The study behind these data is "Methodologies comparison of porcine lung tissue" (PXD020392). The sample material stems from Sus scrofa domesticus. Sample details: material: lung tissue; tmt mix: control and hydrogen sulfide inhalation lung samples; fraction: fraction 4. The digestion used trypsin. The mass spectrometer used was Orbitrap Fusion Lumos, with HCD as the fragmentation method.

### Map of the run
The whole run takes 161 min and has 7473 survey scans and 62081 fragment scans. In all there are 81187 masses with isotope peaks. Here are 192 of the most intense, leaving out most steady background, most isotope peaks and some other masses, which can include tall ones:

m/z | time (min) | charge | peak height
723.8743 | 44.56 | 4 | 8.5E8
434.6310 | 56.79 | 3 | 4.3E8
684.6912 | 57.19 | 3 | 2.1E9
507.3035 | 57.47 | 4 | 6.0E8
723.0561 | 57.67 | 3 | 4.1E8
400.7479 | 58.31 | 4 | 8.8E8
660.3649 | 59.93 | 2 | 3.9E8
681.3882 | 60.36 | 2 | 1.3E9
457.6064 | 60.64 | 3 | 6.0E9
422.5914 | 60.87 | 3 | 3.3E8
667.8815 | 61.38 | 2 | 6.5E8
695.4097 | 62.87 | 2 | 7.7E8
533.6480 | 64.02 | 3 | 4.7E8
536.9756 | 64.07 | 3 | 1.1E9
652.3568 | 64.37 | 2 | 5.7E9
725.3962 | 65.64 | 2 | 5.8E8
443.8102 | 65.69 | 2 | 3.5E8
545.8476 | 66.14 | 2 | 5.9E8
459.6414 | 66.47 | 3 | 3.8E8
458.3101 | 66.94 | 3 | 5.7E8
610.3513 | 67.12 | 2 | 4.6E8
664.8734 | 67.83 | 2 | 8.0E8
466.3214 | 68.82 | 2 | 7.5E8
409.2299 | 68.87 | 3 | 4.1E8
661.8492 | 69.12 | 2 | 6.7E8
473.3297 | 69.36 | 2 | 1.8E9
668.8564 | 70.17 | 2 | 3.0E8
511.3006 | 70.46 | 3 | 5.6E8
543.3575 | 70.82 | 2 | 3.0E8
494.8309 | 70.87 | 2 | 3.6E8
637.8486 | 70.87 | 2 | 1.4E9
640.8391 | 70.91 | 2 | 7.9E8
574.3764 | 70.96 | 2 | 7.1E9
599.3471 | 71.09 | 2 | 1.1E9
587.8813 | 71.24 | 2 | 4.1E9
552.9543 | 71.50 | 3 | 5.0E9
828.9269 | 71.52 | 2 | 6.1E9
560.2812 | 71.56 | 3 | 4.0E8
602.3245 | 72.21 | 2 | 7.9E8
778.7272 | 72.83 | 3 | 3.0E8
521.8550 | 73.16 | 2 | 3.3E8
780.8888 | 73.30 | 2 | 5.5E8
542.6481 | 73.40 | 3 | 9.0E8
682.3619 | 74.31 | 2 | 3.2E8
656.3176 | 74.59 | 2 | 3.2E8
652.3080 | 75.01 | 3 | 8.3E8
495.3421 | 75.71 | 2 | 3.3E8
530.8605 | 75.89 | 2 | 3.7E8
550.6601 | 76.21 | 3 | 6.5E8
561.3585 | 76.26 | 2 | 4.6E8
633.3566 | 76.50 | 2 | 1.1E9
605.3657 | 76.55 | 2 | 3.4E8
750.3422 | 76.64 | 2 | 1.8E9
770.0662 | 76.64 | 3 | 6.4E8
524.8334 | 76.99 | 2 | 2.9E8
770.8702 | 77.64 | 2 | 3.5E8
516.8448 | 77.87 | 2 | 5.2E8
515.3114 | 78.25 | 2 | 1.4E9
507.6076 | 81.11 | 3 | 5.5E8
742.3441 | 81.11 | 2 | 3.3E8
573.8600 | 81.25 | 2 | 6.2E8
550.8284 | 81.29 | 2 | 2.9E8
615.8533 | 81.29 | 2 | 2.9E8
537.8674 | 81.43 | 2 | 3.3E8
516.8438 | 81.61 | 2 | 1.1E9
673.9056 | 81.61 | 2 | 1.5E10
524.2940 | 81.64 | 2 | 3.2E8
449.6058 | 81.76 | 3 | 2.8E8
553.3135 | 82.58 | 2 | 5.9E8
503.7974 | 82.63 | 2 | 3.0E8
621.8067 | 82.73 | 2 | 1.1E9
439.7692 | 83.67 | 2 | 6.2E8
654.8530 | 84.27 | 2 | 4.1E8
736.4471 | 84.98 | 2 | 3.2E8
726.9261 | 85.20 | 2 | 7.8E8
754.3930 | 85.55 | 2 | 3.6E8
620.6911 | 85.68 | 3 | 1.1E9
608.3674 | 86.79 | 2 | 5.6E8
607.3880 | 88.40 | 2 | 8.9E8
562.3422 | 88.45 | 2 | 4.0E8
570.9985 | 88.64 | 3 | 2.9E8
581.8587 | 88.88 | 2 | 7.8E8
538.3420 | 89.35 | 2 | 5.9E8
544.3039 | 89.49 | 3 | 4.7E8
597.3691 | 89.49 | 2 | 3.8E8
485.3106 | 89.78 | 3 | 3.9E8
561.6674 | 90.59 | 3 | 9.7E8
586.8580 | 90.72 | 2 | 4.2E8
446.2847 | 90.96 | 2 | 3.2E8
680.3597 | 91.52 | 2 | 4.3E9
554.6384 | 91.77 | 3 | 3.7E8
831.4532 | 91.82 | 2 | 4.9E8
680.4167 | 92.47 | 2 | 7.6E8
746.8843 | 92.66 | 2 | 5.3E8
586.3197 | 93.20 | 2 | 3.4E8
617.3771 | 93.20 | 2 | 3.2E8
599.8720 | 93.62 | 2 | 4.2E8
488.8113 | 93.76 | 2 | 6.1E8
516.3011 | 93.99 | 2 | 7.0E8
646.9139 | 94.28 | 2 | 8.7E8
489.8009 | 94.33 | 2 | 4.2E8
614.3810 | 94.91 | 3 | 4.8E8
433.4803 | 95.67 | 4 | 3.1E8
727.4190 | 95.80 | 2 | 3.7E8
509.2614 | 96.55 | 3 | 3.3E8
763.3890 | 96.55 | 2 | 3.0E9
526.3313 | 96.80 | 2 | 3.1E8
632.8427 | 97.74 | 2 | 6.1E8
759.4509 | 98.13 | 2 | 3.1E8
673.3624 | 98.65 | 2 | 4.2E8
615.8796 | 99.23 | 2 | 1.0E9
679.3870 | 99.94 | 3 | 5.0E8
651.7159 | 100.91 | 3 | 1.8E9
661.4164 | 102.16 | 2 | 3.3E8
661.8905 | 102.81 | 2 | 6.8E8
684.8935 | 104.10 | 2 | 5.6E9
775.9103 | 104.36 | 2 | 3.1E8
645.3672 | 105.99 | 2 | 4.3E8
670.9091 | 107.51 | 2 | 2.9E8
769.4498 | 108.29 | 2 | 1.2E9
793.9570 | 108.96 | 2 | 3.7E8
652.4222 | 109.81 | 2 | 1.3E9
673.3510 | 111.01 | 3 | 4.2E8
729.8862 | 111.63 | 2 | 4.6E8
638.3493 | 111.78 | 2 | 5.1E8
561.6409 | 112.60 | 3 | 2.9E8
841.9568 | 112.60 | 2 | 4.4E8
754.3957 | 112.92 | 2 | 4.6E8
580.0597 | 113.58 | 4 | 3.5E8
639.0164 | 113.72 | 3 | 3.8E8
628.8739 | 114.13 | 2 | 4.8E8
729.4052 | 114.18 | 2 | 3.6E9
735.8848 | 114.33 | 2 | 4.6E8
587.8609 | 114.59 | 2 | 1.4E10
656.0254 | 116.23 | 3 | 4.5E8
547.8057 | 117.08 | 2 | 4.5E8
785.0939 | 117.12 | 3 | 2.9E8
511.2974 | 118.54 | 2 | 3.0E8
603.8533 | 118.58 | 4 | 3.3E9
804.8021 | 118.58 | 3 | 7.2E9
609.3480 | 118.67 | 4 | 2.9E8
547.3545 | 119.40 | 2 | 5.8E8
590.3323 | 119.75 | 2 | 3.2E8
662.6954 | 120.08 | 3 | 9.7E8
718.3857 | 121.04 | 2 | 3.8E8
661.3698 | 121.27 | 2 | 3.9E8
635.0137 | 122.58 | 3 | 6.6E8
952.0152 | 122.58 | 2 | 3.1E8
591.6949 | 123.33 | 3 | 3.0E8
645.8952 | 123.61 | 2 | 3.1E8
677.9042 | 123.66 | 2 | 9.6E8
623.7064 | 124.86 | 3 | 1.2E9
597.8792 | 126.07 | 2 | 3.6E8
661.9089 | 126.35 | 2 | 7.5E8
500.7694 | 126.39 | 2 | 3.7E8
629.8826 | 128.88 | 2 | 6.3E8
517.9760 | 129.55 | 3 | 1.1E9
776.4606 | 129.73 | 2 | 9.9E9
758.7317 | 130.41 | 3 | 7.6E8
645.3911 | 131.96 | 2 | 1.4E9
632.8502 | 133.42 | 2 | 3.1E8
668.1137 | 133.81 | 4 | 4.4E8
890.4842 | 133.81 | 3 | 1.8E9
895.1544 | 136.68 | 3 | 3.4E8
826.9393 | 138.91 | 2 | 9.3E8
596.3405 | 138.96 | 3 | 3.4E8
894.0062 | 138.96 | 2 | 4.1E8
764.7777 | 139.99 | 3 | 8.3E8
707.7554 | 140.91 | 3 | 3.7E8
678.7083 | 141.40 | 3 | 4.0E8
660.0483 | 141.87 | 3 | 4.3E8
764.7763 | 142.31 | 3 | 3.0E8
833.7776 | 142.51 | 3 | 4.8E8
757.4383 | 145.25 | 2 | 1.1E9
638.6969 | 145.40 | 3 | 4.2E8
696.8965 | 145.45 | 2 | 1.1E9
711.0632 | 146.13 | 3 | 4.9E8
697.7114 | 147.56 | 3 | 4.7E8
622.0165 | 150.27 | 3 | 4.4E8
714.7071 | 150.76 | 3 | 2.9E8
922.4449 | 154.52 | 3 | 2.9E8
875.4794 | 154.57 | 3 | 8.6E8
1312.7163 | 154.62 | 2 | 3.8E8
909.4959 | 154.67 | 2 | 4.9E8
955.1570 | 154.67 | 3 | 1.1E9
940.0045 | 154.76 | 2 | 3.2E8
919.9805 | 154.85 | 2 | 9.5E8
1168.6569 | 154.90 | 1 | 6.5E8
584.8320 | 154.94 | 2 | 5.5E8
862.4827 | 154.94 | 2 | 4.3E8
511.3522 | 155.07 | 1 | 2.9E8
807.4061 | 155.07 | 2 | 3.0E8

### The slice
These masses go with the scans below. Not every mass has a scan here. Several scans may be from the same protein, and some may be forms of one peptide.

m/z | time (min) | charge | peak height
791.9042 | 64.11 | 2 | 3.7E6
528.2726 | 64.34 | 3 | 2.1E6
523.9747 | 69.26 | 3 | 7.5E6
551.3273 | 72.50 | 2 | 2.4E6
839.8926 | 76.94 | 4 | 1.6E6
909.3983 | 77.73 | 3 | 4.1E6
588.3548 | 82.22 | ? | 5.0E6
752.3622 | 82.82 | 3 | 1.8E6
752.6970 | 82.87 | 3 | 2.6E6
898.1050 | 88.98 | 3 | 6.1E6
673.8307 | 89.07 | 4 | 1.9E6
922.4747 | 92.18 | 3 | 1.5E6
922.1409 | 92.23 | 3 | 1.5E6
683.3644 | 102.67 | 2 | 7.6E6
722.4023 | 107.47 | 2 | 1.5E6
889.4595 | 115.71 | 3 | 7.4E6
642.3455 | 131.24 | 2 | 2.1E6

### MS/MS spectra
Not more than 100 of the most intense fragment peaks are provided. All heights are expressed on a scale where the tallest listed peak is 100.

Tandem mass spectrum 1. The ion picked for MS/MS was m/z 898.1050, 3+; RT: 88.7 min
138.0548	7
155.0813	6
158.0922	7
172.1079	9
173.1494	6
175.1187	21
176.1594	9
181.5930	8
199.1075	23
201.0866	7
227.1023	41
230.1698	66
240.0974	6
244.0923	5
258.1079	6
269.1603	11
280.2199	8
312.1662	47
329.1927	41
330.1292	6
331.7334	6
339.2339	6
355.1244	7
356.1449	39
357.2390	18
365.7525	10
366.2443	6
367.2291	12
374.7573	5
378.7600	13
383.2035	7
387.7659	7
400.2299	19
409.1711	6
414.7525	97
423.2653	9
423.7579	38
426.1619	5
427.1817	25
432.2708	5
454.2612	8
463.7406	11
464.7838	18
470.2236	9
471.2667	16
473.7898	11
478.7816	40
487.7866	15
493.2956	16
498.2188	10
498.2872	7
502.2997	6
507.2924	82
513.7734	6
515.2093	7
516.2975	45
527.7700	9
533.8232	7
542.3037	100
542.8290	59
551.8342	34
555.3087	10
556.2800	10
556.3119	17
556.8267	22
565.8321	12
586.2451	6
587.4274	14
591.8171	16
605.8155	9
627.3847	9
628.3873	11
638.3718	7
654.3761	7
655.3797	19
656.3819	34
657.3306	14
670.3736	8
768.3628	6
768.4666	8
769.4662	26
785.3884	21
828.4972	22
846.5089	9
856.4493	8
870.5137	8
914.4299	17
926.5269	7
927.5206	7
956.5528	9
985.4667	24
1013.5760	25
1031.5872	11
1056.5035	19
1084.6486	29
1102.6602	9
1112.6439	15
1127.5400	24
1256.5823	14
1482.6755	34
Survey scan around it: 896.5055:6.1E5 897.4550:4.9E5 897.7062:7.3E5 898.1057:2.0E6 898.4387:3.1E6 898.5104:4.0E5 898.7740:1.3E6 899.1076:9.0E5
Match: no confident match

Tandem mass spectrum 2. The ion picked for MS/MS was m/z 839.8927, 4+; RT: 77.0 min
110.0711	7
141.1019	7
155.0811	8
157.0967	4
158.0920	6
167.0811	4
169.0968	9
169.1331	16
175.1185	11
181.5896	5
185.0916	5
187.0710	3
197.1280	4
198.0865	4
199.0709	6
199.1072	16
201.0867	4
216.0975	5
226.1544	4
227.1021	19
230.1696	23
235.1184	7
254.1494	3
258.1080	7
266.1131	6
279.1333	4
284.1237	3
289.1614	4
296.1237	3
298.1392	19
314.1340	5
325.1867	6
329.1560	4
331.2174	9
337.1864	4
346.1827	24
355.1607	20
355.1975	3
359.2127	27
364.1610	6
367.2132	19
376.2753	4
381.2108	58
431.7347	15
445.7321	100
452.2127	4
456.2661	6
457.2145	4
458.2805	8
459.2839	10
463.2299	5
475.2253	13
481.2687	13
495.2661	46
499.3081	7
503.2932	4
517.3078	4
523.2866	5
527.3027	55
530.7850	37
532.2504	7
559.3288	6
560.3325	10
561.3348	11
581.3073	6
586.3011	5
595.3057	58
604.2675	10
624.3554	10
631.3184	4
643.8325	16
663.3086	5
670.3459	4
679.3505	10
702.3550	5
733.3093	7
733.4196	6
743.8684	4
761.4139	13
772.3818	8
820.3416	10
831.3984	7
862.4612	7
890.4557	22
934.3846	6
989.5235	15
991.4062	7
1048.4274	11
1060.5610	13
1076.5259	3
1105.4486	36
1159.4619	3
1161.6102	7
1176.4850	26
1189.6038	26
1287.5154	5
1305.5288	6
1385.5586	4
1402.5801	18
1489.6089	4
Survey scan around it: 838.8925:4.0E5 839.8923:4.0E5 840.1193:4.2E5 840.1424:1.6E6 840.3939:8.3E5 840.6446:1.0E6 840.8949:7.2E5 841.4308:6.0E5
Match: [TMT6plex]-EPAPHEVAEPAEGPVQSPEAGGGNSEEEGGGR, 0.99
Ions assigned: 175.1185 y1, 289.1614 y3, 346.1827 y4, 475.2253 y5, 604.2675 y6, 733.3093 y7, 820.3416 y8, 934.3846 y9, 991.4062 y10, 1048.4274 y11, 1105.4486 y12, 1176.4850 y13, 1305.5288 y14, 1402.5801 y15, 1489.6089 y16, 359.2127 b1, 456.2661 b2, 527.3027 b3, 624.3554 b4, 761.4139 b5, 381.2108 b5(2+), 890.4557 b6, 445.7321 b6(2+), 989.5235 b7, 495.2661 b7(2+), 1060.5610 b8, 530.7850 b8(2+), 1189.6038 b9, 595.3057 b9(2+), 643.8325 b10(2+), 679.3505 b11(2+), 743.8684 b12(2+), 772.3818 b13(2+), 158.0920 y1-NH3, 329.1560 y4-NH3, 457.2145 y5-H2O, 1159.4619 y13-NH3, 1287.5154 y14-H2O, 1385.5586 y15-NH3, 586.3011 b9-H2O(2+), 670.3459 b11-H2O(2+), 331.2174 a1, 499.3081 a3, 733.4196 a5, 862.4612 a6, 1161.6102 a9, 141.1019 internal-PA-CO, 155.0811 internal-GP, 157.0967 internal-SP-CO, 167.0811 internal-SP-H2O, 169.0968 internal-PA, 169.1331 internal-PV-CO, 185.0916 internal-SP, 187.0710 internal-EG, 197.1280 internal-PV, 198.0865 internal-QS-H2O, 199.1072 internal-EP-CO, 201.0867 internal-AE, 216.0975 internal-QS, 227.1021 internal-EP, 235.1184 internal-PH, 254.1494 internal-GPV, 258.1080 internal-AEG, 266.1131 internal-EGP-H2O, 284.1237 internal-EGP, 296.1237 internal-SPE-H2O, 298.1392 internal-AEP, 314.1340 internal-SPE, 325.1867 internal-PVQ, 355.1607 internal-PAEG, 364.1610 internal-PHE, 452.2127 internal-PAEGP, 463.2299 internal-PHEV, 532.2504 internal-PAPHE, 631.3184 internal-PAPHEV, 663.3086 internal-PHEVAE, 110.0711 immonium H, 230.1696 whole tag

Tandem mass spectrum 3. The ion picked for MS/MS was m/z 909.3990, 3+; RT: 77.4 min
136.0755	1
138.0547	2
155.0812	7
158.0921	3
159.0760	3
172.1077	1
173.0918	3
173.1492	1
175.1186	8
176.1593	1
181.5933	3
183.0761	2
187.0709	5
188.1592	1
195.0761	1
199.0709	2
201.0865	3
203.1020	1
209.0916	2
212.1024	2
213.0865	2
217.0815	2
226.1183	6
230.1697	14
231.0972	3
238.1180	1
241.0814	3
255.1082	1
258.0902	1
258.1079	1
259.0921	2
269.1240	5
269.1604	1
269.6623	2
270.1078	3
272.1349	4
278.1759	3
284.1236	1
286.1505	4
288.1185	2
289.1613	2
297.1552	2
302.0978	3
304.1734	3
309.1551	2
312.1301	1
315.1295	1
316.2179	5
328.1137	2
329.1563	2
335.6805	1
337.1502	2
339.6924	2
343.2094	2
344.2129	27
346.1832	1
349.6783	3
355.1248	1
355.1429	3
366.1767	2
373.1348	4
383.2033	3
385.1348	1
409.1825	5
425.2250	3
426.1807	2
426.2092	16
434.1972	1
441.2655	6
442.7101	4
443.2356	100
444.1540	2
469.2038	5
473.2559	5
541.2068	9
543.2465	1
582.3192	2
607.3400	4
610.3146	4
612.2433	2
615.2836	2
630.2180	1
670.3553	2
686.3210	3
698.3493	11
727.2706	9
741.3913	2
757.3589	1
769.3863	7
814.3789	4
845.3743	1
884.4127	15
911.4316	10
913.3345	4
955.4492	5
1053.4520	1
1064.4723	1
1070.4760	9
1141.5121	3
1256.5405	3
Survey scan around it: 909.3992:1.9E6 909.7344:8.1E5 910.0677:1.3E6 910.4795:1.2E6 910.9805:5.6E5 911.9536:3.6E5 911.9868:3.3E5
Match: [TMT6plex]-NPPC[Carbamidomethyl]ADADADTEAEEPGAAGDPGNR, 0.99
Ions assigned: 175.1186 y1, 289.1613 y2, 346.1832 y3, 443.2356 y4, 615.2836 y6, 686.3210 y7, 757.3589 y8, 814.3789 y9, 911.4316 y10, 344.2129 b1, 441.2655 b2, 698.3493 b4, 769.3863 b5, 884.4127 b6, 955.4492 b7, 1070.4760 b8, 1141.5121 b9, 1256.5405 b10, 158.0921 y1-NH3, 272.1349 y2-NH3, 329.1563 y3-NH3, 425.2250 y4-H2O, 426.2092 y4-NH3, 1053.4520 b8-NH3, 316.2179 a1, 670.3553 a4, 741.3913 a5, 155.0812 internal-PG, 159.0760 internal-AD-CO, 173.0918 internal-EA-CO, 183.0761 internal-EA-H2O, 187.0709 internal-AD, 199.0709 internal-DT-H2O, 201.0865 internal-EA, 203.1020 internal-TE-CO, 213.0865 internal-DP, 217.0815 internal-DT, 226.1183 internal-PGA, 231.0972 internal-TE, 241.0814 internal-EE-H2O, 258.0902 internal-PC[Carbamidomethyl], 258.1079 internal-ADA, 259.0921 internal-EE, 269.1240 internal-PGN, 270.1078 internal-GDP, 284.1236 internal-EPG, 288.1185 internal-ADT, 297.1552 internal-PGAA, 302.0978 internal-DAD, 315.1295 internal-AAGD, 355.1429 internal-PPC[Carbamidomethyl], 373.1348 internal-ADAD, 426.1807 internal-PPC[Carbamidomethyl]A, 444.1540 internal-PC[Carbamidomethyl]AD, 469.2038 internal-PGAAGD, 541.2068 internal-PPC[Carbamidomethyl]AD, 612.2433 internal-PPC[Carbamidomethyl]ADA, 630.2180 internal-PC[Carbamidomethyl]ADAD, 230.1697 whole tag

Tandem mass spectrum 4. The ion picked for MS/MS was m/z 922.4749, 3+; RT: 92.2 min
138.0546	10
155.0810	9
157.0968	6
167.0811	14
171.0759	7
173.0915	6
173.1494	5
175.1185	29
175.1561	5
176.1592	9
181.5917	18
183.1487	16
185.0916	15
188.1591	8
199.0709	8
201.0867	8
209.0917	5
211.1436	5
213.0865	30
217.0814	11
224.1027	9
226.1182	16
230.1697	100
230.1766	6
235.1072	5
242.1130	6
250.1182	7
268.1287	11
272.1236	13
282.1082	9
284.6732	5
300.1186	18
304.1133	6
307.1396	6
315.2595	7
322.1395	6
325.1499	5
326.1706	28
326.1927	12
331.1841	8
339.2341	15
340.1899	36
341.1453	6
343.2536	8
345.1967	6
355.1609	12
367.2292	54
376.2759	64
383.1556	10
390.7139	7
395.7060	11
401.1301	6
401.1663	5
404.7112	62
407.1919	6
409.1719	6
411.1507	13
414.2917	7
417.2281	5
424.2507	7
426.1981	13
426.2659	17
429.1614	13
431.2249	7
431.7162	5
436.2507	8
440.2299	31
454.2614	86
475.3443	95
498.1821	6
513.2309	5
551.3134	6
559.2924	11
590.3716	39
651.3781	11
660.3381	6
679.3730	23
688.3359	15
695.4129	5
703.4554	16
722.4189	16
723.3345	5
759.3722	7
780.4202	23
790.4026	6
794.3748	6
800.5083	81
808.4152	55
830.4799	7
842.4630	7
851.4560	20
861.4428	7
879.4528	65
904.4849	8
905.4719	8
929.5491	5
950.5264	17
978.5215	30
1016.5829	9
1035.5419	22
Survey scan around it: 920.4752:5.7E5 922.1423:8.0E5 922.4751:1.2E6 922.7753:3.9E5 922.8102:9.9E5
Match: [TMT6plex]-HSPQEAVGPSTPDSESEPLDVK[TMT6plex] with an M+1 precursor, 0.99
Ions assigned: 376.2759 y1, 475.3443 y2, 590.3716 y3, 703.4554 y4, 800.5083 y5, 929.5491 y6, 1016.5829 y7, 367.2292 b1, 454.2614 b2, 551.3134 b3, 679.3730 b4, 340.1899 b4(2+), 808.4152 b5, 404.7112 b5(2+), 879.4528 b6, 440.2299 b6(2+), 978.5215 b7, 1035.5419 b8, 436.2507 b2-H2O, 331.1841 b4-H2O(2+), 790.4026 b5-H2O, 395.7060 b5-H2O(2+), 861.4428 b6-H2O, 431.2249 b6-H2O(2+), 431.7162 b6-NH3(2+), 339.2341 a1, 426.2659 a2, 651.3781 a4, 780.4202 a5, 851.4560 a6, 950.5264 a7, 155.0810 internal-GP, 157.0968 internal-VG, 167.0811 internal-SP-H2O, 173.0915 internal-EA-CO, 183.1487 internal-PL-CO, 185.0916 internal-SP, 199.0709 internal-SE-H2O, 201.0867 internal-EA, 211.1436 internal-PL, 213.0865 internal-PD, 217.0814 internal-SE, 224.1027 internal-GPS-H2O, 226.1182 internal-PQ, 242.1130 internal-GPS, 282.1082 internal-PDS-H2O, 300.1186 internal-PDS, 304.1133 internal-SES, 326.1706 internal-PLD, 355.1609 internal-PQE, 401.1663 internal-STPD, 426.1981 internal-PQEA, 429.1614 internal-PDSE, 230.1697 whole tag

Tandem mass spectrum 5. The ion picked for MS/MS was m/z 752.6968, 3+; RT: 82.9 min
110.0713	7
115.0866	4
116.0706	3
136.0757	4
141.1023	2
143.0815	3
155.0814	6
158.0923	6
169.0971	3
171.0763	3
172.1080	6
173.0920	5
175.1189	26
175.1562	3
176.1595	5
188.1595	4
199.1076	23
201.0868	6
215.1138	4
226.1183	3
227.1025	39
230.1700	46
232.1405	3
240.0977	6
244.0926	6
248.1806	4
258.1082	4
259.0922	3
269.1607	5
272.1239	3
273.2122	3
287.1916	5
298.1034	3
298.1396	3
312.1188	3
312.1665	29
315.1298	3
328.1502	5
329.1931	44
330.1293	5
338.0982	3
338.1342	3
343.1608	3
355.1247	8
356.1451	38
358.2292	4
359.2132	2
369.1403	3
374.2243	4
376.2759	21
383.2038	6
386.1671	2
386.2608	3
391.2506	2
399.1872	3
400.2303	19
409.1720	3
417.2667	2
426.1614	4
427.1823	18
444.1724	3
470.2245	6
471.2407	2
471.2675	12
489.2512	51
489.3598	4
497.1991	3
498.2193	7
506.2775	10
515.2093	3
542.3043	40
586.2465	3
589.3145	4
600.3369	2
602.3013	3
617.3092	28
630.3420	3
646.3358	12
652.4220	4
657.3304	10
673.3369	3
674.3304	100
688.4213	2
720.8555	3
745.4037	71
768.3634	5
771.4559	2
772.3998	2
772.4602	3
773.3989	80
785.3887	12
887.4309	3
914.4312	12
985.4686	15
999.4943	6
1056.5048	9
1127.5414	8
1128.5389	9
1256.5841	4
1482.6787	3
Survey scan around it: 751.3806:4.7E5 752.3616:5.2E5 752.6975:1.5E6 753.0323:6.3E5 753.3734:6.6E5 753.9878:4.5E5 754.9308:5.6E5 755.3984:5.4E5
Match: [TMT6plex]-GSDQGVPEEAAAEQDAAAPGR with an M+1 precursor, 0.99
Ions assigned: 175.1189 y1, 232.1405 y2, 329.1931 y3, 400.2303 y4, 471.2675 y5, 542.3043 y6, 657.3304 y7, 785.3887 y8, 914.4312 y9, 985.4686 y10, 1056.5048 y11, 1127.5414 y12, 1256.5841 y13, 1482.6787 y15, 287.1916 b1, 374.2243 b2, 489.2512 b3, 617.3092 b4, 674.3304 b5, 773.3989 b6, 999.4943 b8, 1128.5389 b9, 158.0923 y1-NH3, 215.1138 y2-NH3, 312.1665 y3-NH3, 383.2038 y4-NH3, 768.3634 y8-NH3, 471.2407 b3-H2O, 589.3145 a4, 646.3358 a5, 745.4037 a6, 115.0866 internal-AA-CO, 141.1023 internal-AP-CO, 143.0815 internal-AA, 155.0814 internal-PG, 169.0971 internal-AP, 173.0920 internal-EA-CO, 199.1076 internal-PE-CO, 201.0868 internal-EA, 226.1183 internal-APG, 227.1025 internal-PE, 240.0977 internal-EQ-H2O, 244.0926 internal-DQ, 258.1082 internal-EQ, 259.0922 internal-EE, 272.1239 internal-EAA, 312.1188 internal-EEA-H2O, 315.1298 internal-QDA, 330.1293 internal-EEA, 338.1342 internal-PEE-H2O, 343.1608 internal-EAAA, 356.1451 internal-PEE, 386.1671 internal-QDAA, 427.1823 internal-PEEA, 444.1724 internal-AEQD, 498.2193 internal-PEEAA, 230.1700 whole tag

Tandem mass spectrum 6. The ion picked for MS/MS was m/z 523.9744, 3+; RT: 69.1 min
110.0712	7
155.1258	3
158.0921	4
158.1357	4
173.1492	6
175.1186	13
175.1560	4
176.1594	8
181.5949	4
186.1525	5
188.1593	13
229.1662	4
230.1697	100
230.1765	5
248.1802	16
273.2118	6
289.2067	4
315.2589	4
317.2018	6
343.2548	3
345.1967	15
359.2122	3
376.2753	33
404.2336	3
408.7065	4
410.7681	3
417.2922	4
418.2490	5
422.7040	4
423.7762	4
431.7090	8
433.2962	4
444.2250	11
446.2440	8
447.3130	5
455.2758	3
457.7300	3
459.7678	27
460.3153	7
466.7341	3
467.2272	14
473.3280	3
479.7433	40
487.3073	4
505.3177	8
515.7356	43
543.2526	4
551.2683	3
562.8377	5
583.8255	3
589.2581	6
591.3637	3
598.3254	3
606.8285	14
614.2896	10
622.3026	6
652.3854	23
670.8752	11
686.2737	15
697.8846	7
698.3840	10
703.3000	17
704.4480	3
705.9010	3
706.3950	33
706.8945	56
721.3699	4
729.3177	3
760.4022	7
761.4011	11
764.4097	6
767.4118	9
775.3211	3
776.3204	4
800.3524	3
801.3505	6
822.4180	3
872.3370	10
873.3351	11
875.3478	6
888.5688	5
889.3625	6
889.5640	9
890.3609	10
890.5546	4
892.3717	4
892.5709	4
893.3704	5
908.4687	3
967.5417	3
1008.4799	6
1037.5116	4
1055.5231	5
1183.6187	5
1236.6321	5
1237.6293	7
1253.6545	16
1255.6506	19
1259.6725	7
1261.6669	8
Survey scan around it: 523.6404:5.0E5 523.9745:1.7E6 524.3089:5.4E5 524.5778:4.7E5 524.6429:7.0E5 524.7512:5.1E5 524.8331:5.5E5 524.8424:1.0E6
Match: [TMT6plex]-SEK[TMT6plex]DFEK[TMT6plex], 0.90
Ions assigned: 376.2753 y1, 505.3177 y2, 652.3854 y3, 767.4118 y4, 562.8377 y5(2+), 317.2018 b1, 446.2440 b2, 459.7678 b4(2+), 487.3073 y2-H2O, 289.2067 a1, 418.2490 a2, 230.1697 whole tag

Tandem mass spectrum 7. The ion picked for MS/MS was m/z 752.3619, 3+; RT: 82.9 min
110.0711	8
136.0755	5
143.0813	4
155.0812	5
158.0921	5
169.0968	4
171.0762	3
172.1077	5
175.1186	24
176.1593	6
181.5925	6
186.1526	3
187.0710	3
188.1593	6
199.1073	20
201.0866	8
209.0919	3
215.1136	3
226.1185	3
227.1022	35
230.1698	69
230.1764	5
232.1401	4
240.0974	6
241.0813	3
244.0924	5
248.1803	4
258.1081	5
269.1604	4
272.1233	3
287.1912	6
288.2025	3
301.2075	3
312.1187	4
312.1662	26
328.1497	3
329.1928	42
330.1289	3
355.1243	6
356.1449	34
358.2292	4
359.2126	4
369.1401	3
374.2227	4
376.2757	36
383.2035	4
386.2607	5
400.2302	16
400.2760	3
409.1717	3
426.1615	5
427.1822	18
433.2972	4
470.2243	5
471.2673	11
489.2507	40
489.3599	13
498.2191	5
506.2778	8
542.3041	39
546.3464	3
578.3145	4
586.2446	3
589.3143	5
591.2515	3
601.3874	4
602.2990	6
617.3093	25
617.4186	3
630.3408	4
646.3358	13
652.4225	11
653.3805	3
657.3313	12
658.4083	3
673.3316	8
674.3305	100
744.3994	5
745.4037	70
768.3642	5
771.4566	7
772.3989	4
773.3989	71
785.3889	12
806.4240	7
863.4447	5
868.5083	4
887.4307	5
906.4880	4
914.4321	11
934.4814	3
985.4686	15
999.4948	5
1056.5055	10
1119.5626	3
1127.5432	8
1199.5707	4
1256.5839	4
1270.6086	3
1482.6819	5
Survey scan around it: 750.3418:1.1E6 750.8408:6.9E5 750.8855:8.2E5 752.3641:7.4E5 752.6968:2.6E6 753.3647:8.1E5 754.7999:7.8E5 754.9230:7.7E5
Match: [TMT6plex]-GSDQGVPEEAAAEQDAAAPGR, 0.99
Ions assigned: 175.1186 y1, 232.1401 y2, 329.1928 y3, 400.2302 y4, 471.2673 y5, 542.3041 y6, 657.3313 y7, 785.3889 y8, 914.4321 y9, 985.4686 y10, 1056.5055 y11, 1127.5432 y12, 1256.5839 y13, 1482.6819 y15, 287.1912 b1, 374.2227 b2, 489.2507 b3, 617.3093 b4, 674.3305 b5, 773.3989 b6, 999.4948 b8, 1199.5707 b10, 1270.6086 b11, 158.0921 y1-NH3, 215.1136 y2-NH3, 312.1662 y3-NH3, 383.2035 y4-NH3, 768.3642 y8-NH3, 589.3143 a4, 646.3358 a5, 745.4037 a6, 143.0813 internal-AA, 155.0812 internal-PG, 169.0968 internal-AP, 187.0710 internal-DA, 199.1073 internal-PE-CO, 201.0866 internal-EA, 209.0919 internal-PE-H2O, 226.1185 internal-APG, 227.1022 internal-PE, 240.0974 internal-EQ-H2O, 244.0924 internal-DQ, 258.1081 internal-EQ, 272.1233 internal-EAA, 312.1187 internal-EEA-H2O, 330.1289 internal-EEA, 356.1449 internal-PEE, 427.1822 internal-PEEA, 498.2191 internal-PEEAA, 230.1698 whole tag

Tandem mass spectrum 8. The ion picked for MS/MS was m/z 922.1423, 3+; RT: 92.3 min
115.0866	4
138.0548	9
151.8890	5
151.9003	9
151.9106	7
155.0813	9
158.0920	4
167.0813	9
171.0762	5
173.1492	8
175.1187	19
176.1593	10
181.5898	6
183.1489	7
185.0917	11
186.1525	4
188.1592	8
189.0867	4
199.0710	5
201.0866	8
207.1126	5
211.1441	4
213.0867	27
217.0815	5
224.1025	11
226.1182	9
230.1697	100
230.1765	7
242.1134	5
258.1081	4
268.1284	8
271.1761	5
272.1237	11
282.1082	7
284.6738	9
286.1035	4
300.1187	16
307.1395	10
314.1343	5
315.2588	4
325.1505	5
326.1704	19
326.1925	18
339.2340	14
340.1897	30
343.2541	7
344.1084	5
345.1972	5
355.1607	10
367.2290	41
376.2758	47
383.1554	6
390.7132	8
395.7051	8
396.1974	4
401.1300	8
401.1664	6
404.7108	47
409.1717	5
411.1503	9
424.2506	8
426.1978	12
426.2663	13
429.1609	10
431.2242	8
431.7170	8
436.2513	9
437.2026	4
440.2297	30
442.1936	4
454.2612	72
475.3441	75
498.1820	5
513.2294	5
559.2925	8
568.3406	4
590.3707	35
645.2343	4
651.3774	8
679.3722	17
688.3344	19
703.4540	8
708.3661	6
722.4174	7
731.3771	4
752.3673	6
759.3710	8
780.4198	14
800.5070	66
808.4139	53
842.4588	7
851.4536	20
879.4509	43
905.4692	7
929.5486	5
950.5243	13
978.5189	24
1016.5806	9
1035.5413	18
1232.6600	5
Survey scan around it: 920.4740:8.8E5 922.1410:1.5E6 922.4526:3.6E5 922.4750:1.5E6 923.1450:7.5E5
Match: [TMT6plex]-HSPQEAVGPSTPDSESEPLDVK[TMT6plex], 0.99
Ions assigned: 376.2758 y1, 475.3441 y2, 590.3707 y3, 703.4540 y4, 800.5070 y5, 929.5486 y6, 1016.5806 y7, 1232.6600 y9, 367.2290 b1, 454.2612 b2, 679.3722 b4, 340.1897 b4(2+), 808.4139 b5, 404.7108 b5(2+), 879.4509 b6, 440.2297 b6(2+), 978.5189 b7, 1035.5413 b8, 436.2513 b2-H2O, 395.7051 b5-H2O(2+), 396.1974 b5-NH3(2+), 431.2242 b6-H2O(2+), 431.7170 b6-NH3(2+), 339.2340 a1, 426.2663 a2, 651.3774 a4, 780.4198 a5, 851.4536 a6, 950.5243 a7, 155.0813 internal-GP, 167.0813 internal-SP-H2O, 171.0762 internal-ST-H2O, 183.1489 internal-PL-CO, 185.0917 internal-SP, 189.0867 internal-ST, 199.0710 internal-SE-H2O, 201.0866 internal-EA, 211.1441 internal-PL, 213.0867 internal-PD, 217.0815 internal-SE, 224.1025 internal-GPS-H2O, 226.1182 internal-PQ, 242.1134 internal-GPS, 258.1081 internal-QE, 282.1082 internal-PDS-H2O, 300.1187 internal-PDS, 314.1343 internal-TPD, 326.1704 internal-PLD, 355.1607 internal-PQE, 401.1664 internal-STPD, 426.1978 internal-PQEA, 429.1609 internal-PDSE, 442.1936 internal-SPQE, 645.2343 internal-PDSESE, 230.1697 whole tag

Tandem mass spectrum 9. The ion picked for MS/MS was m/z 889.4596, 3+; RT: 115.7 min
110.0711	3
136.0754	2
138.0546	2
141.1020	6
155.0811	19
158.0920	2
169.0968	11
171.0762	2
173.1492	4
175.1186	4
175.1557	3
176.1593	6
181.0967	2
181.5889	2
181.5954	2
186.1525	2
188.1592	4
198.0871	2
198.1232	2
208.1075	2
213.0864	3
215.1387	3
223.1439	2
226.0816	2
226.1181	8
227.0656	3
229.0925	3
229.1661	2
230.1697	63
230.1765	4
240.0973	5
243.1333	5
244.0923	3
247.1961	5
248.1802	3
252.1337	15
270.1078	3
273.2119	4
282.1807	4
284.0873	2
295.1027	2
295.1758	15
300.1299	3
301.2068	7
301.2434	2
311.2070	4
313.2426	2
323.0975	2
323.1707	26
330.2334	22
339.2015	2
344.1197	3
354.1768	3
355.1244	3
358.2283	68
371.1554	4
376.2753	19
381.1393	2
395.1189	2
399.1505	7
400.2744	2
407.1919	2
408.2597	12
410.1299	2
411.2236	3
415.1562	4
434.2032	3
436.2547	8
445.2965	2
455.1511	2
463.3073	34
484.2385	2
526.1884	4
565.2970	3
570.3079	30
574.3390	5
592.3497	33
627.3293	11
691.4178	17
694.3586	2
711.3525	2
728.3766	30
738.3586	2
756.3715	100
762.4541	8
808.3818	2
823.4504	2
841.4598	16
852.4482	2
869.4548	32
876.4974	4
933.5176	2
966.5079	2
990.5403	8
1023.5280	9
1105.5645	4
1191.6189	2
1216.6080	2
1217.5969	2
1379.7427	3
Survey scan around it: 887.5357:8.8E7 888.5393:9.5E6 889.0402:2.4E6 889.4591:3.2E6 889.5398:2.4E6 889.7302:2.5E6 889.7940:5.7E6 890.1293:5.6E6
Match: [TMT6plex]-QPDGEIPGPALEQDGGNAVESK[TMT6plex], 0.99
Ions assigned: 376.2753 y1, 463.3073 y2, 592.3497 y3, 691.4178 y4, 762.4541 y5, 876.4974 y6, 933.5176 y7, 990.5403 y8, 1105.5645 y9, 358.2283 b1, 570.3079 b3, 627.3293 b4, 756.3715 b5, 869.4548 b6, 966.5079 b7, 1023.5280 b8, 1191.6189 b10, 445.2965 y2-H2O, 574.3390 y3-H2O, 1216.6080 y10-NH3, 738.3586 b5-H2O, 330.2334 a1, 728.3766 a5, 841.4598 a6, 141.1020 internal-PA-CO, 155.0811 internal-PG, 169.0968 internal-PA, 213.0864 internal-PD, 215.1387 internal-EI-CO, 226.1181 internal-GPA, 229.0925 internal-GGN, 243.1333 internal-EI, 244.0923 internal-QD, 252.1337 internal-PGP, 270.1078 internal-PDG, 282.1807 internal-PAL, 300.1299 internal-GGNA, 323.1707 internal-PGPA, 339.2015 internal-GPAL, 344.1197 internal-DGGN, 399.1505 internal-PDGE, 411.2236 internal-PALE, 436.2547 internal-PGPAL, 565.2970 internal-PGPALE, 230.1697 whole tag

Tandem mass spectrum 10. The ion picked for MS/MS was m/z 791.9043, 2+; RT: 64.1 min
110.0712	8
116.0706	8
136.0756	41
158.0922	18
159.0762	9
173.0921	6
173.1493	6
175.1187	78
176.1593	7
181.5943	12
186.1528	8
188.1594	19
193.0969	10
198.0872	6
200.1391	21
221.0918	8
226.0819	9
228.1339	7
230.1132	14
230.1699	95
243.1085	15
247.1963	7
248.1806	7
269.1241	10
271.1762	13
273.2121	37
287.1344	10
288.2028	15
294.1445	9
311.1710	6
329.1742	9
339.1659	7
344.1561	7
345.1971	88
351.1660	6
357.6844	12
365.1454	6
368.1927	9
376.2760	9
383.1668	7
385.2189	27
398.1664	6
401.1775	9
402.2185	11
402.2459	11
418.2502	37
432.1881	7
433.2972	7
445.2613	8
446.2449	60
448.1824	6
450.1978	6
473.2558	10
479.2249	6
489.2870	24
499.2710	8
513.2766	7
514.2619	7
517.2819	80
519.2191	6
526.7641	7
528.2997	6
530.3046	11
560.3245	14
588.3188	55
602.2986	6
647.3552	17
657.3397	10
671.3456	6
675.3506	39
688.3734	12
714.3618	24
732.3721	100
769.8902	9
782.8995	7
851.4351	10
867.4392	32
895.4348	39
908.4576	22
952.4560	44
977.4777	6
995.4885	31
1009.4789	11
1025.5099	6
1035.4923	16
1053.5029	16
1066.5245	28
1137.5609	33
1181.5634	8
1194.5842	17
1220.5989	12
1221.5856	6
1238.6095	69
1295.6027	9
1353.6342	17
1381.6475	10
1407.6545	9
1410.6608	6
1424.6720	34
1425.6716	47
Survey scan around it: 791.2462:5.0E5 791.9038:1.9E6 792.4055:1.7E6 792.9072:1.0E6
Match: [TMT6plex]-DTAASGYGTQNIR, 0.99
Ions assigned: 175.1187 y1, 288.2028 y2, 402.2459 y3, 530.3046 y4, 688.3734 y6, 851.4351 y7, 908.4576 y8, 995.4885 y9, 1066.5245 y10, 1137.5609 y11, 1238.6095 y12, 345.1971 b1, 446.2449 b2, 517.2819 b3, 588.3188 b4, 675.3506 b5, 732.3721 b6, 895.4348 b7, 952.4560 b8, 1053.5029 b9, 1181.5634 b10, 1295.6027 b11, 158.0922 y1-NH3, 271.1762 y2-NH3, 385.2189 y3-NH3, 513.2766 y4-NH3, 671.3456 y6-NH3, 977.4777 y9-H2O, 1220.5989 y12-H2O, 1221.5856 y12-NH3, 499.2710 b3-H2O, 657.3397 b5-H2O, 714.3618 b6-H2O, 1035.4923 b9-H2O, 418.2502 a2, 489.2870 a3, 560.3245 a4, 647.3552 a5, 867.4392 a7, 1025.5099 a9, 782.8995 p-H2O(2+), 159.0762 internal-AS, 173.0921 internal-TA, 193.0969 internal-GY-CO, 200.1391 internal-NI-CO, 221.0918 internal-GY, 228.1339 internal-NI, 230.1132 internal-TQ, 243.1085 internal-QN, 269.1241 internal-GTQ-H2O, 287.1344 internal-GTQ, 344.1561 internal-TQN, 365.1454 internal-SGYG, 401.1775 internal-GTQN, 450.1978 internal-YGTQ, 136.0756 immonium Y, 230.1699 whole tag

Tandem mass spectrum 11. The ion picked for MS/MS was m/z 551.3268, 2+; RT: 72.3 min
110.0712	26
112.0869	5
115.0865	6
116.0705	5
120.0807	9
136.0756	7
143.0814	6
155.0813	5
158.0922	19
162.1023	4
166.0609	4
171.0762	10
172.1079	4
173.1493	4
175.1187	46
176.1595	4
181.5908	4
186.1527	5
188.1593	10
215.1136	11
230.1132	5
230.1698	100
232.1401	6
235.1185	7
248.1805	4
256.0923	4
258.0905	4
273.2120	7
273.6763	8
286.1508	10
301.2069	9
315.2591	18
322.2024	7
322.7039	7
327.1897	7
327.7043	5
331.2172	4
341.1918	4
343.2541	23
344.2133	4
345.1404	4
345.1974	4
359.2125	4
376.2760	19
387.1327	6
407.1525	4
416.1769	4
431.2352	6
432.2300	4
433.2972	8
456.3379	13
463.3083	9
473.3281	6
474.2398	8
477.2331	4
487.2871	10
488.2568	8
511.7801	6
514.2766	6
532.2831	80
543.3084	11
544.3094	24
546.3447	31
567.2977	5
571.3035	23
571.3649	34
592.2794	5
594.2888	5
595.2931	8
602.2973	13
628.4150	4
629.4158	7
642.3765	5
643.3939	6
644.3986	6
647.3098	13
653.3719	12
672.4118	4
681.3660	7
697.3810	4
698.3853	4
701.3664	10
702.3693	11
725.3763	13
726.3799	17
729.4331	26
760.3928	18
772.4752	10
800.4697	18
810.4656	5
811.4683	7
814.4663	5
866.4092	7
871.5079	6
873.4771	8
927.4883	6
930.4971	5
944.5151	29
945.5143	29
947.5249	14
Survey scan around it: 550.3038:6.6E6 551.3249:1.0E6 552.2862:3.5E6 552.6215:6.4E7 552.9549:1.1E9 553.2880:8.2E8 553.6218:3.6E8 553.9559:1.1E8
Match: [TMT6plex]-EDQVILR, 0.70; alternatively something else, 0.30
Ions assigned: 175.1187 y1, 628.4150 y5, 359.2125 b1, 474.2398 b2, 602.2973 b3, 701.3664 b4, 158.0922 y1-NH3, 331.2172 a1, 112.0869 immonium R-NH3, 230.1698 whole tag

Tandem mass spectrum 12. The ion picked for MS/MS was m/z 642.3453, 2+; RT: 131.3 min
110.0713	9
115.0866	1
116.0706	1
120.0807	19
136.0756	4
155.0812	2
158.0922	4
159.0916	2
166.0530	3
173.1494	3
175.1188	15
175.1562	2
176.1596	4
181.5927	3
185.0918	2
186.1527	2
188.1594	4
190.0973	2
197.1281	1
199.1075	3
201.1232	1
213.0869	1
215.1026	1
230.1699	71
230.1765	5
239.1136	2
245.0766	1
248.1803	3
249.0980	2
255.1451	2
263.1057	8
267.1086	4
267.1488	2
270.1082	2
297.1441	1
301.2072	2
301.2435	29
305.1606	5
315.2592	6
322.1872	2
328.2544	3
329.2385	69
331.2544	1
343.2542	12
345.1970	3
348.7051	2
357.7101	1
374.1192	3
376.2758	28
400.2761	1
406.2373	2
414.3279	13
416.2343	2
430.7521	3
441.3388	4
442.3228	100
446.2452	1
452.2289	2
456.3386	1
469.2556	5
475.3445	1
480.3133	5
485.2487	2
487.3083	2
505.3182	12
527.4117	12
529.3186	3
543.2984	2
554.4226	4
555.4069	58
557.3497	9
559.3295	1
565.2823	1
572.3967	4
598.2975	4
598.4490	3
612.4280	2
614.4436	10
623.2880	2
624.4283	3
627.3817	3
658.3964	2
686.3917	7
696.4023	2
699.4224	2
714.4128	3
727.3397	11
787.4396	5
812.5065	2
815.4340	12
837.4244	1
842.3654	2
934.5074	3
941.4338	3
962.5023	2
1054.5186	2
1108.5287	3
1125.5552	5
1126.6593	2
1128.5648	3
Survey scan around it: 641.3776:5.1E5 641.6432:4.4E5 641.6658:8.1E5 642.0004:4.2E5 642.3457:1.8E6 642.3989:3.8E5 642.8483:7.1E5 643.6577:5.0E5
Match: [TMT6plex]-LVDEEFFR, 0.99
Ions assigned: 175.1188 y1, 322.1872 y2, 469.2556 y3, 598.2975 y4, 727.3397 y5, 842.3654 y6, 941.4338 y7, 343.2542 b1, 442.3228 b2, 557.3497 b3, 686.3917 b4, 815.4340 b5, 962.5023 b6, 158.0922 y1-NH3, 305.1606 y2-NH3, 452.2289 y3-NH3, 315.2592 a1, 414.3279 a2, 658.3964 a4, 787.4396 a5, 934.5074 a6, 374.1192 internal-DEE, 120.0807 immonium F, 230.1699 whole tag

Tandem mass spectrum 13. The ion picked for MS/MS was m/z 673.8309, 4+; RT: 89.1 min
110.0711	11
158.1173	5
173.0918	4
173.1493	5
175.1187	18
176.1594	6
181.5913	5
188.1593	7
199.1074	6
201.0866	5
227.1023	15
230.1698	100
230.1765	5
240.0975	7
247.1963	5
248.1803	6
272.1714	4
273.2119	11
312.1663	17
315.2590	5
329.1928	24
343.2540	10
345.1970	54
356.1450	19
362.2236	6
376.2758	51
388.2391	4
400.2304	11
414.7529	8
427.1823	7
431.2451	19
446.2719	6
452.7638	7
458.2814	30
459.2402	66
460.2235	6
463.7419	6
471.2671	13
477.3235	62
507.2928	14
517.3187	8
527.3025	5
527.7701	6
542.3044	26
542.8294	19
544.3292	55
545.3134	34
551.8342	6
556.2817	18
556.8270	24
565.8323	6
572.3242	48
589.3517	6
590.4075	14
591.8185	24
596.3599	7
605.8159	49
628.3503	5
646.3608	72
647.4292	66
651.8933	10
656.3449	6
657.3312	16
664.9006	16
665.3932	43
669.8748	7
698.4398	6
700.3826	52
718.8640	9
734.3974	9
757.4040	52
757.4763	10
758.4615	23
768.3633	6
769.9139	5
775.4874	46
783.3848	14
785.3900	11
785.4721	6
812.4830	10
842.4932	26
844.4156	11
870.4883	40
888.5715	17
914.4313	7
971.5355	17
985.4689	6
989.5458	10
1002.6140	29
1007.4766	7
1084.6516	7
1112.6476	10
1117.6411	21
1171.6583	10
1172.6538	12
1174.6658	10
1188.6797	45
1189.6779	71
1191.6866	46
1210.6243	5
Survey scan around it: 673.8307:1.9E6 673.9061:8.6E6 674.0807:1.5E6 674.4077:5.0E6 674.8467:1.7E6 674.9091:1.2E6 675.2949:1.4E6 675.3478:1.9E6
Compared with scan 7, this peptide measures about 437.23 Da heavier. Recurring here: scan 7's y3, y4, y5, y6, y7, y8, y9 and y10. Moved by the same mass: that scan's b6 to 1210.6243 (b7 here).
Match: [TMT6plex]-K[TMT6plex]GS[Phospho]DQGVPEEAAAEQDAAAPGR, 0.95
Ions assigned: 175.1187 y1, 329.1928 y3, 400.2304 y4, 471.2671 y5, 542.3044 y6, 657.3312 y7, 785.3900 y8, 914.4313 y9, 985.4689 y10, 463.7419 b4(2+), 527.7701 b5(2+), 556.2817 b6(2+), 1210.6243 b7, 605.8159 b7(2+), 718.8640 b9(2+), 783.3848 b10(2+), 312.1663 y3-NH3, 768.3633 y8-NH3, 414.7529 b4-H3PO4(2+), 507.2928 b6-H3PO4(2+), 1112.6476 b7-H3PO4, 556.8270 b7-H3PO4(2+), 669.8748 b9-H3PO4(2+), 734.3974 b10-H3PO4(2+), 769.9139 b11-H3PO4(2+), 230.1698 whole tag

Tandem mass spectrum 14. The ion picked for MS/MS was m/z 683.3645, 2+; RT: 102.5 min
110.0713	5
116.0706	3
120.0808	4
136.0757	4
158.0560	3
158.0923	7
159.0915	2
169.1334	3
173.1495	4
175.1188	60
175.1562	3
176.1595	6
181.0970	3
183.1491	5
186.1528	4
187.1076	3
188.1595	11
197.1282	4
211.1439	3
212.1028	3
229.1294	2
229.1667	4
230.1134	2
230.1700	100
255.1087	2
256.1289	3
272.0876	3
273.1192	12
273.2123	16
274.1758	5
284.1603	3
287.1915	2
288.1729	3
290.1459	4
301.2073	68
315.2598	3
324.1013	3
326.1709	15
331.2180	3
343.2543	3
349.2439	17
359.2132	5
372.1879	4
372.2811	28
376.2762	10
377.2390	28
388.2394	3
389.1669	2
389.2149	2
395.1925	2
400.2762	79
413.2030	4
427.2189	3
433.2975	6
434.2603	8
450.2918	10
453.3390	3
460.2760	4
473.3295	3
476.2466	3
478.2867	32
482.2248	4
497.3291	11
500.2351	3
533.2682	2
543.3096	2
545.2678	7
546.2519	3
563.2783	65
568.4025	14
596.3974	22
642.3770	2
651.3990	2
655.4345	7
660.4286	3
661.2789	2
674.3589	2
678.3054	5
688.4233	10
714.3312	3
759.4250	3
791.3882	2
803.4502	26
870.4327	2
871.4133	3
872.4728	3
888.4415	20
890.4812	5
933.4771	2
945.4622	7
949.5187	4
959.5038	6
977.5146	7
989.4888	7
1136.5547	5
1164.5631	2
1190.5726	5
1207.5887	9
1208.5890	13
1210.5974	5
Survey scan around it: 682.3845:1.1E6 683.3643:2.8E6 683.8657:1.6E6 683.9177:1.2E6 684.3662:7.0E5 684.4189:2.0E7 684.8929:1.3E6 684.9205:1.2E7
Match: [TMT6plex]-FTPLDSSVDR, 0.99
Ions assigned: 175.1188 y1, 290.1459 y2, 389.2149 y3, 476.2466 y4, 563.2783 y5, 678.3054 y6, 791.3882 y7, 888.4415 y8, 989.4888 y9, 377.2390 b1, 478.2867 b2, 688.4233 b4, 803.4502 b5, 890.4812 b6, 977.5146 b7, 158.0923 y1-NH3, 273.1192 y2-NH3, 372.1879 y3-NH3, 545.2678 y5-H2O, 546.2519 y5-NH3, 661.2789 y6-NH3, 870.4327 y8-H2O, 871.4133 y8-NH3, 460.2760 b2-H2O, 872.4728 b6-H2O, 959.5038 b7-H2O, 349.2439 a1, 450.2918 a2, 660.4286 a4, 949.5187 a7, 674.3589 p-H2O(2+), 326.1709 internal-PLD, 389.1669 internal-DSSV, 413.2030 internal-PLDS, 427.2189 internal-TPLD, 500.2351 internal-PLDSS, 120.0808 immonium F, 230.1700 whole tag

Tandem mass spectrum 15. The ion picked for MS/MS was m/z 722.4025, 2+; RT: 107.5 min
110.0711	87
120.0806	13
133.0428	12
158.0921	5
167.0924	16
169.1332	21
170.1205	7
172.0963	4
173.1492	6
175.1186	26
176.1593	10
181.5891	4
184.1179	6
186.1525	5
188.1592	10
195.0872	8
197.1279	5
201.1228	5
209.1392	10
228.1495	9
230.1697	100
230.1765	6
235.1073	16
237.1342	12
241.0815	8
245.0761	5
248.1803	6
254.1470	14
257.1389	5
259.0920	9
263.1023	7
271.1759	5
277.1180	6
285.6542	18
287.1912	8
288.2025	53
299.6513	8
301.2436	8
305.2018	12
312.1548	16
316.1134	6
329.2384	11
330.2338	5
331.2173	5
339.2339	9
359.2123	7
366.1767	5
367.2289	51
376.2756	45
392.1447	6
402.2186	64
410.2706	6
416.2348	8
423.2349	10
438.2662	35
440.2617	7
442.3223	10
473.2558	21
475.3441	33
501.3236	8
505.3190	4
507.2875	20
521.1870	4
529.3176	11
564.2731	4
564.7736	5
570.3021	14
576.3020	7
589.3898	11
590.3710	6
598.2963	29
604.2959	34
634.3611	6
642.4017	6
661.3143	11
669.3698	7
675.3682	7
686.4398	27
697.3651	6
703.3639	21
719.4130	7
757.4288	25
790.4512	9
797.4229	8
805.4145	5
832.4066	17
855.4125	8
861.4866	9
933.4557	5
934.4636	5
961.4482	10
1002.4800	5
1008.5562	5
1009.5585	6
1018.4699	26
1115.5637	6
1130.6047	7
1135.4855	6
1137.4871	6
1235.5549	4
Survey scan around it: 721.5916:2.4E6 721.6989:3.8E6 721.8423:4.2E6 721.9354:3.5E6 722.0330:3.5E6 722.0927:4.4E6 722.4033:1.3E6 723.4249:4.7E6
Match: [TMT6plex]-VLFPGC[Carbamidomethyl]TPPAR, 0.90
Ions assigned: 175.1186 y1, 440.2617 y4, 855.4125 y8, 1002.4800 y9, 1115.5637 y10, 329.2384 b1, 442.3223 b2, 589.3898 b3, 686.4398 b4, 158.0921 y1-NH3, 423.2349 y4-NH3, 301.2436 a1, 120.0806 immonium F, 133.0428 immonium C(cam), 230.1697 whole tag
Likely co-fragmented peptide: [TMT6plex]-HAC[Carbamidomethyl]VPVDFEEVHVSSNADEEDIR (4+, m/z 721.59): 288.2025 y2, 438.2662 b2, 598.2963 b3, 661.3143 y5, 697.3651 b4, 1135.4855 y10

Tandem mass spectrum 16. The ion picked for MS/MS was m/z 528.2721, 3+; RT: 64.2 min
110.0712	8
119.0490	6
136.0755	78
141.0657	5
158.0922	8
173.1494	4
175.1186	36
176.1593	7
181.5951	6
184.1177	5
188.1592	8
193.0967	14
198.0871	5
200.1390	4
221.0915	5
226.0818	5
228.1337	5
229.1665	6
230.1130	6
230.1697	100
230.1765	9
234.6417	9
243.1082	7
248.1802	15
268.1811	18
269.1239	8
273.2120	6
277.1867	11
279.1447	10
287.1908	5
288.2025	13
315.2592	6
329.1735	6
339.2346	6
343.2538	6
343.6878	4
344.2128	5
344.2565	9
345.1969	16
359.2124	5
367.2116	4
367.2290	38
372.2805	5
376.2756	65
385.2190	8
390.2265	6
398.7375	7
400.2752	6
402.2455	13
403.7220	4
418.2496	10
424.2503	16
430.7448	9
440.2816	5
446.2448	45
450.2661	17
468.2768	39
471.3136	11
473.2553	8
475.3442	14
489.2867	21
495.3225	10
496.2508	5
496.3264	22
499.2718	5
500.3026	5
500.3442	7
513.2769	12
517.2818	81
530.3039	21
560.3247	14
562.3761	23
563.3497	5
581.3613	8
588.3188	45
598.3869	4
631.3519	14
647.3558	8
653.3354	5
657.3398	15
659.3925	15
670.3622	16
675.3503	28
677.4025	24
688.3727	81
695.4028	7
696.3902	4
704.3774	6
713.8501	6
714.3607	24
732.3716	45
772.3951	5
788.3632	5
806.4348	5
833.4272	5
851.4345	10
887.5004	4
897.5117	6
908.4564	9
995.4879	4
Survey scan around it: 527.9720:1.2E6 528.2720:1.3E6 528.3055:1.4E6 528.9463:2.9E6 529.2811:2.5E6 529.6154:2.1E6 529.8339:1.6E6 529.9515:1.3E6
Same neutral mass as scan 10, in a different charge state and at about the same time. Recurring here: scan 10's y1, y2, y3, y4, y6, y7, y8 and y9.
Match: [TMT6plex]-DTAASGYGTQNIR, 0.99
Ions assigned: 175.1186 y1, 288.2025 y2, 402.2455 y3, 530.3039 y4, 631.3519 y5, 688.3727 y6, 851.4345 y7, 908.4564 y8, 995.4879 y9, 345.1969 b1, 446.2448 b2, 517.2818 b3, 588.3188 b4, 675.3503 b5, 732.3716 b6, 158.0922 y1-NH3, 385.2190 y3-NH3, 513.2769 y4-NH3, 670.3622 y6-H2O, 833.4272 y7-H2O, 499.2718 b3-H2O, 657.3398 b5-H2O, 714.3607 b6-H2O, 418.2496 a2, 489.2867 a3, 560.3247 a4, 647.3558 a5, 704.3774 a6, 193.0967 internal-GY-CO, 200.1390 internal-NI-CO, 221.0915 internal-GY, 228.1337 internal-NI, 230.1130 internal-TQ, 243.1082 internal-QN, 136.0755 immonium Y, 230.1697 whole tag

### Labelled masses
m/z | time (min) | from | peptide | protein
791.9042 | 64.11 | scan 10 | [TMT6plex]-DTAASGYGTQNIR | NOSIP
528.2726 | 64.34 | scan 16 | [TMT6plex]-DTAASGYGTQNIR | NOSIP
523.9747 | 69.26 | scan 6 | [TMT6plex]-SEK[TMT6plex]DFEK[TMT6plex] | LRRFIP1
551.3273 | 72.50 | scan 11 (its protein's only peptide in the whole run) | [TMT6plex]-EDQVILR (uncertain) | ESRP2, if the peptide is right (rests on one peptide)
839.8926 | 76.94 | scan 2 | [TMT6plex]-EPAPHEVAEPAEGPVQSPEAGGGNSEEEGGGR | LRRFIP1
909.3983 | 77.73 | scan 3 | [TMT6plex]-NPPC[Carbamidomethyl]ADADADTEAEEPGAAGDPGNR | LRRFIP1
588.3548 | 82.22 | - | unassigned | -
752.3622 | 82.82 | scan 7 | [TMT6plex]-GSDQGVPEEAAAEQDAAAPGR | LRRFIP1
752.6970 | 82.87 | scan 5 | [TMT6plex]-GSDQGVPEEAAAEQDAAAPGR with an M+1 precursor | LRRFIP1
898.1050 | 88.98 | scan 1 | unassigned | -
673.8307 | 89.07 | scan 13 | [TMT6plex]-K[TMT6plex]GS[Phospho]DQGVPEEAAAEQDAAAPGR | LRRFIP1
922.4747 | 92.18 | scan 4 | [TMT6plex]-HSPQEAVGPSTPDSESEPLDVK[TMT6plex] with an M+1 precursor | LRRFIP1
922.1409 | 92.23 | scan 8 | [TMT6plex]-HSPQEAVGPSTPDSESEPLDVK[TMT6plex] | LRRFIP1
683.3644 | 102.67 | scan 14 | [TMT6plex]-FTPLDSSVDR | NOSIP
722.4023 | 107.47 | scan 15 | [TMT6plex]-VLFPGC[Carbamidomethyl]TPPAR | Microtubule-associated protein 1S (A0A8D1NQA4)
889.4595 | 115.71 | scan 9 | [TMT6plex]-QPDGEIPGPALEQDGGNAVESK[TMT6plex] | LRRFIP1
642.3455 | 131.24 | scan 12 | [TMT6plex]-LVDEEFFR | Microtubule-associated protein 1S (A0A8D1NQA4)

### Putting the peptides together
- Scans 2, 3, 4, 5, 6, 7, 8, 9 and 13: 7 peptides of LRR binding FLII interacting protein 1 (LRRFIP1, A0A5G2QS97). These scans cover residues 238-244, 624-645, 754-785, 808-829, 935-959 and 974-995 of its 1082 residues.
- Scans 10, 14 and 16: 2 peptides of Nitric oxide synthase-interacting protein (NOSIP, A0A0B8S042). These scans cover residues 22-34 and 202-211 of its 301 residues.
- Scans 12 and 15: 2 peptides of Microtubule-associated protein 1S (A0A8D1NQA4). These scans cover residues 429-439 and 968-975 of its 1065 residues.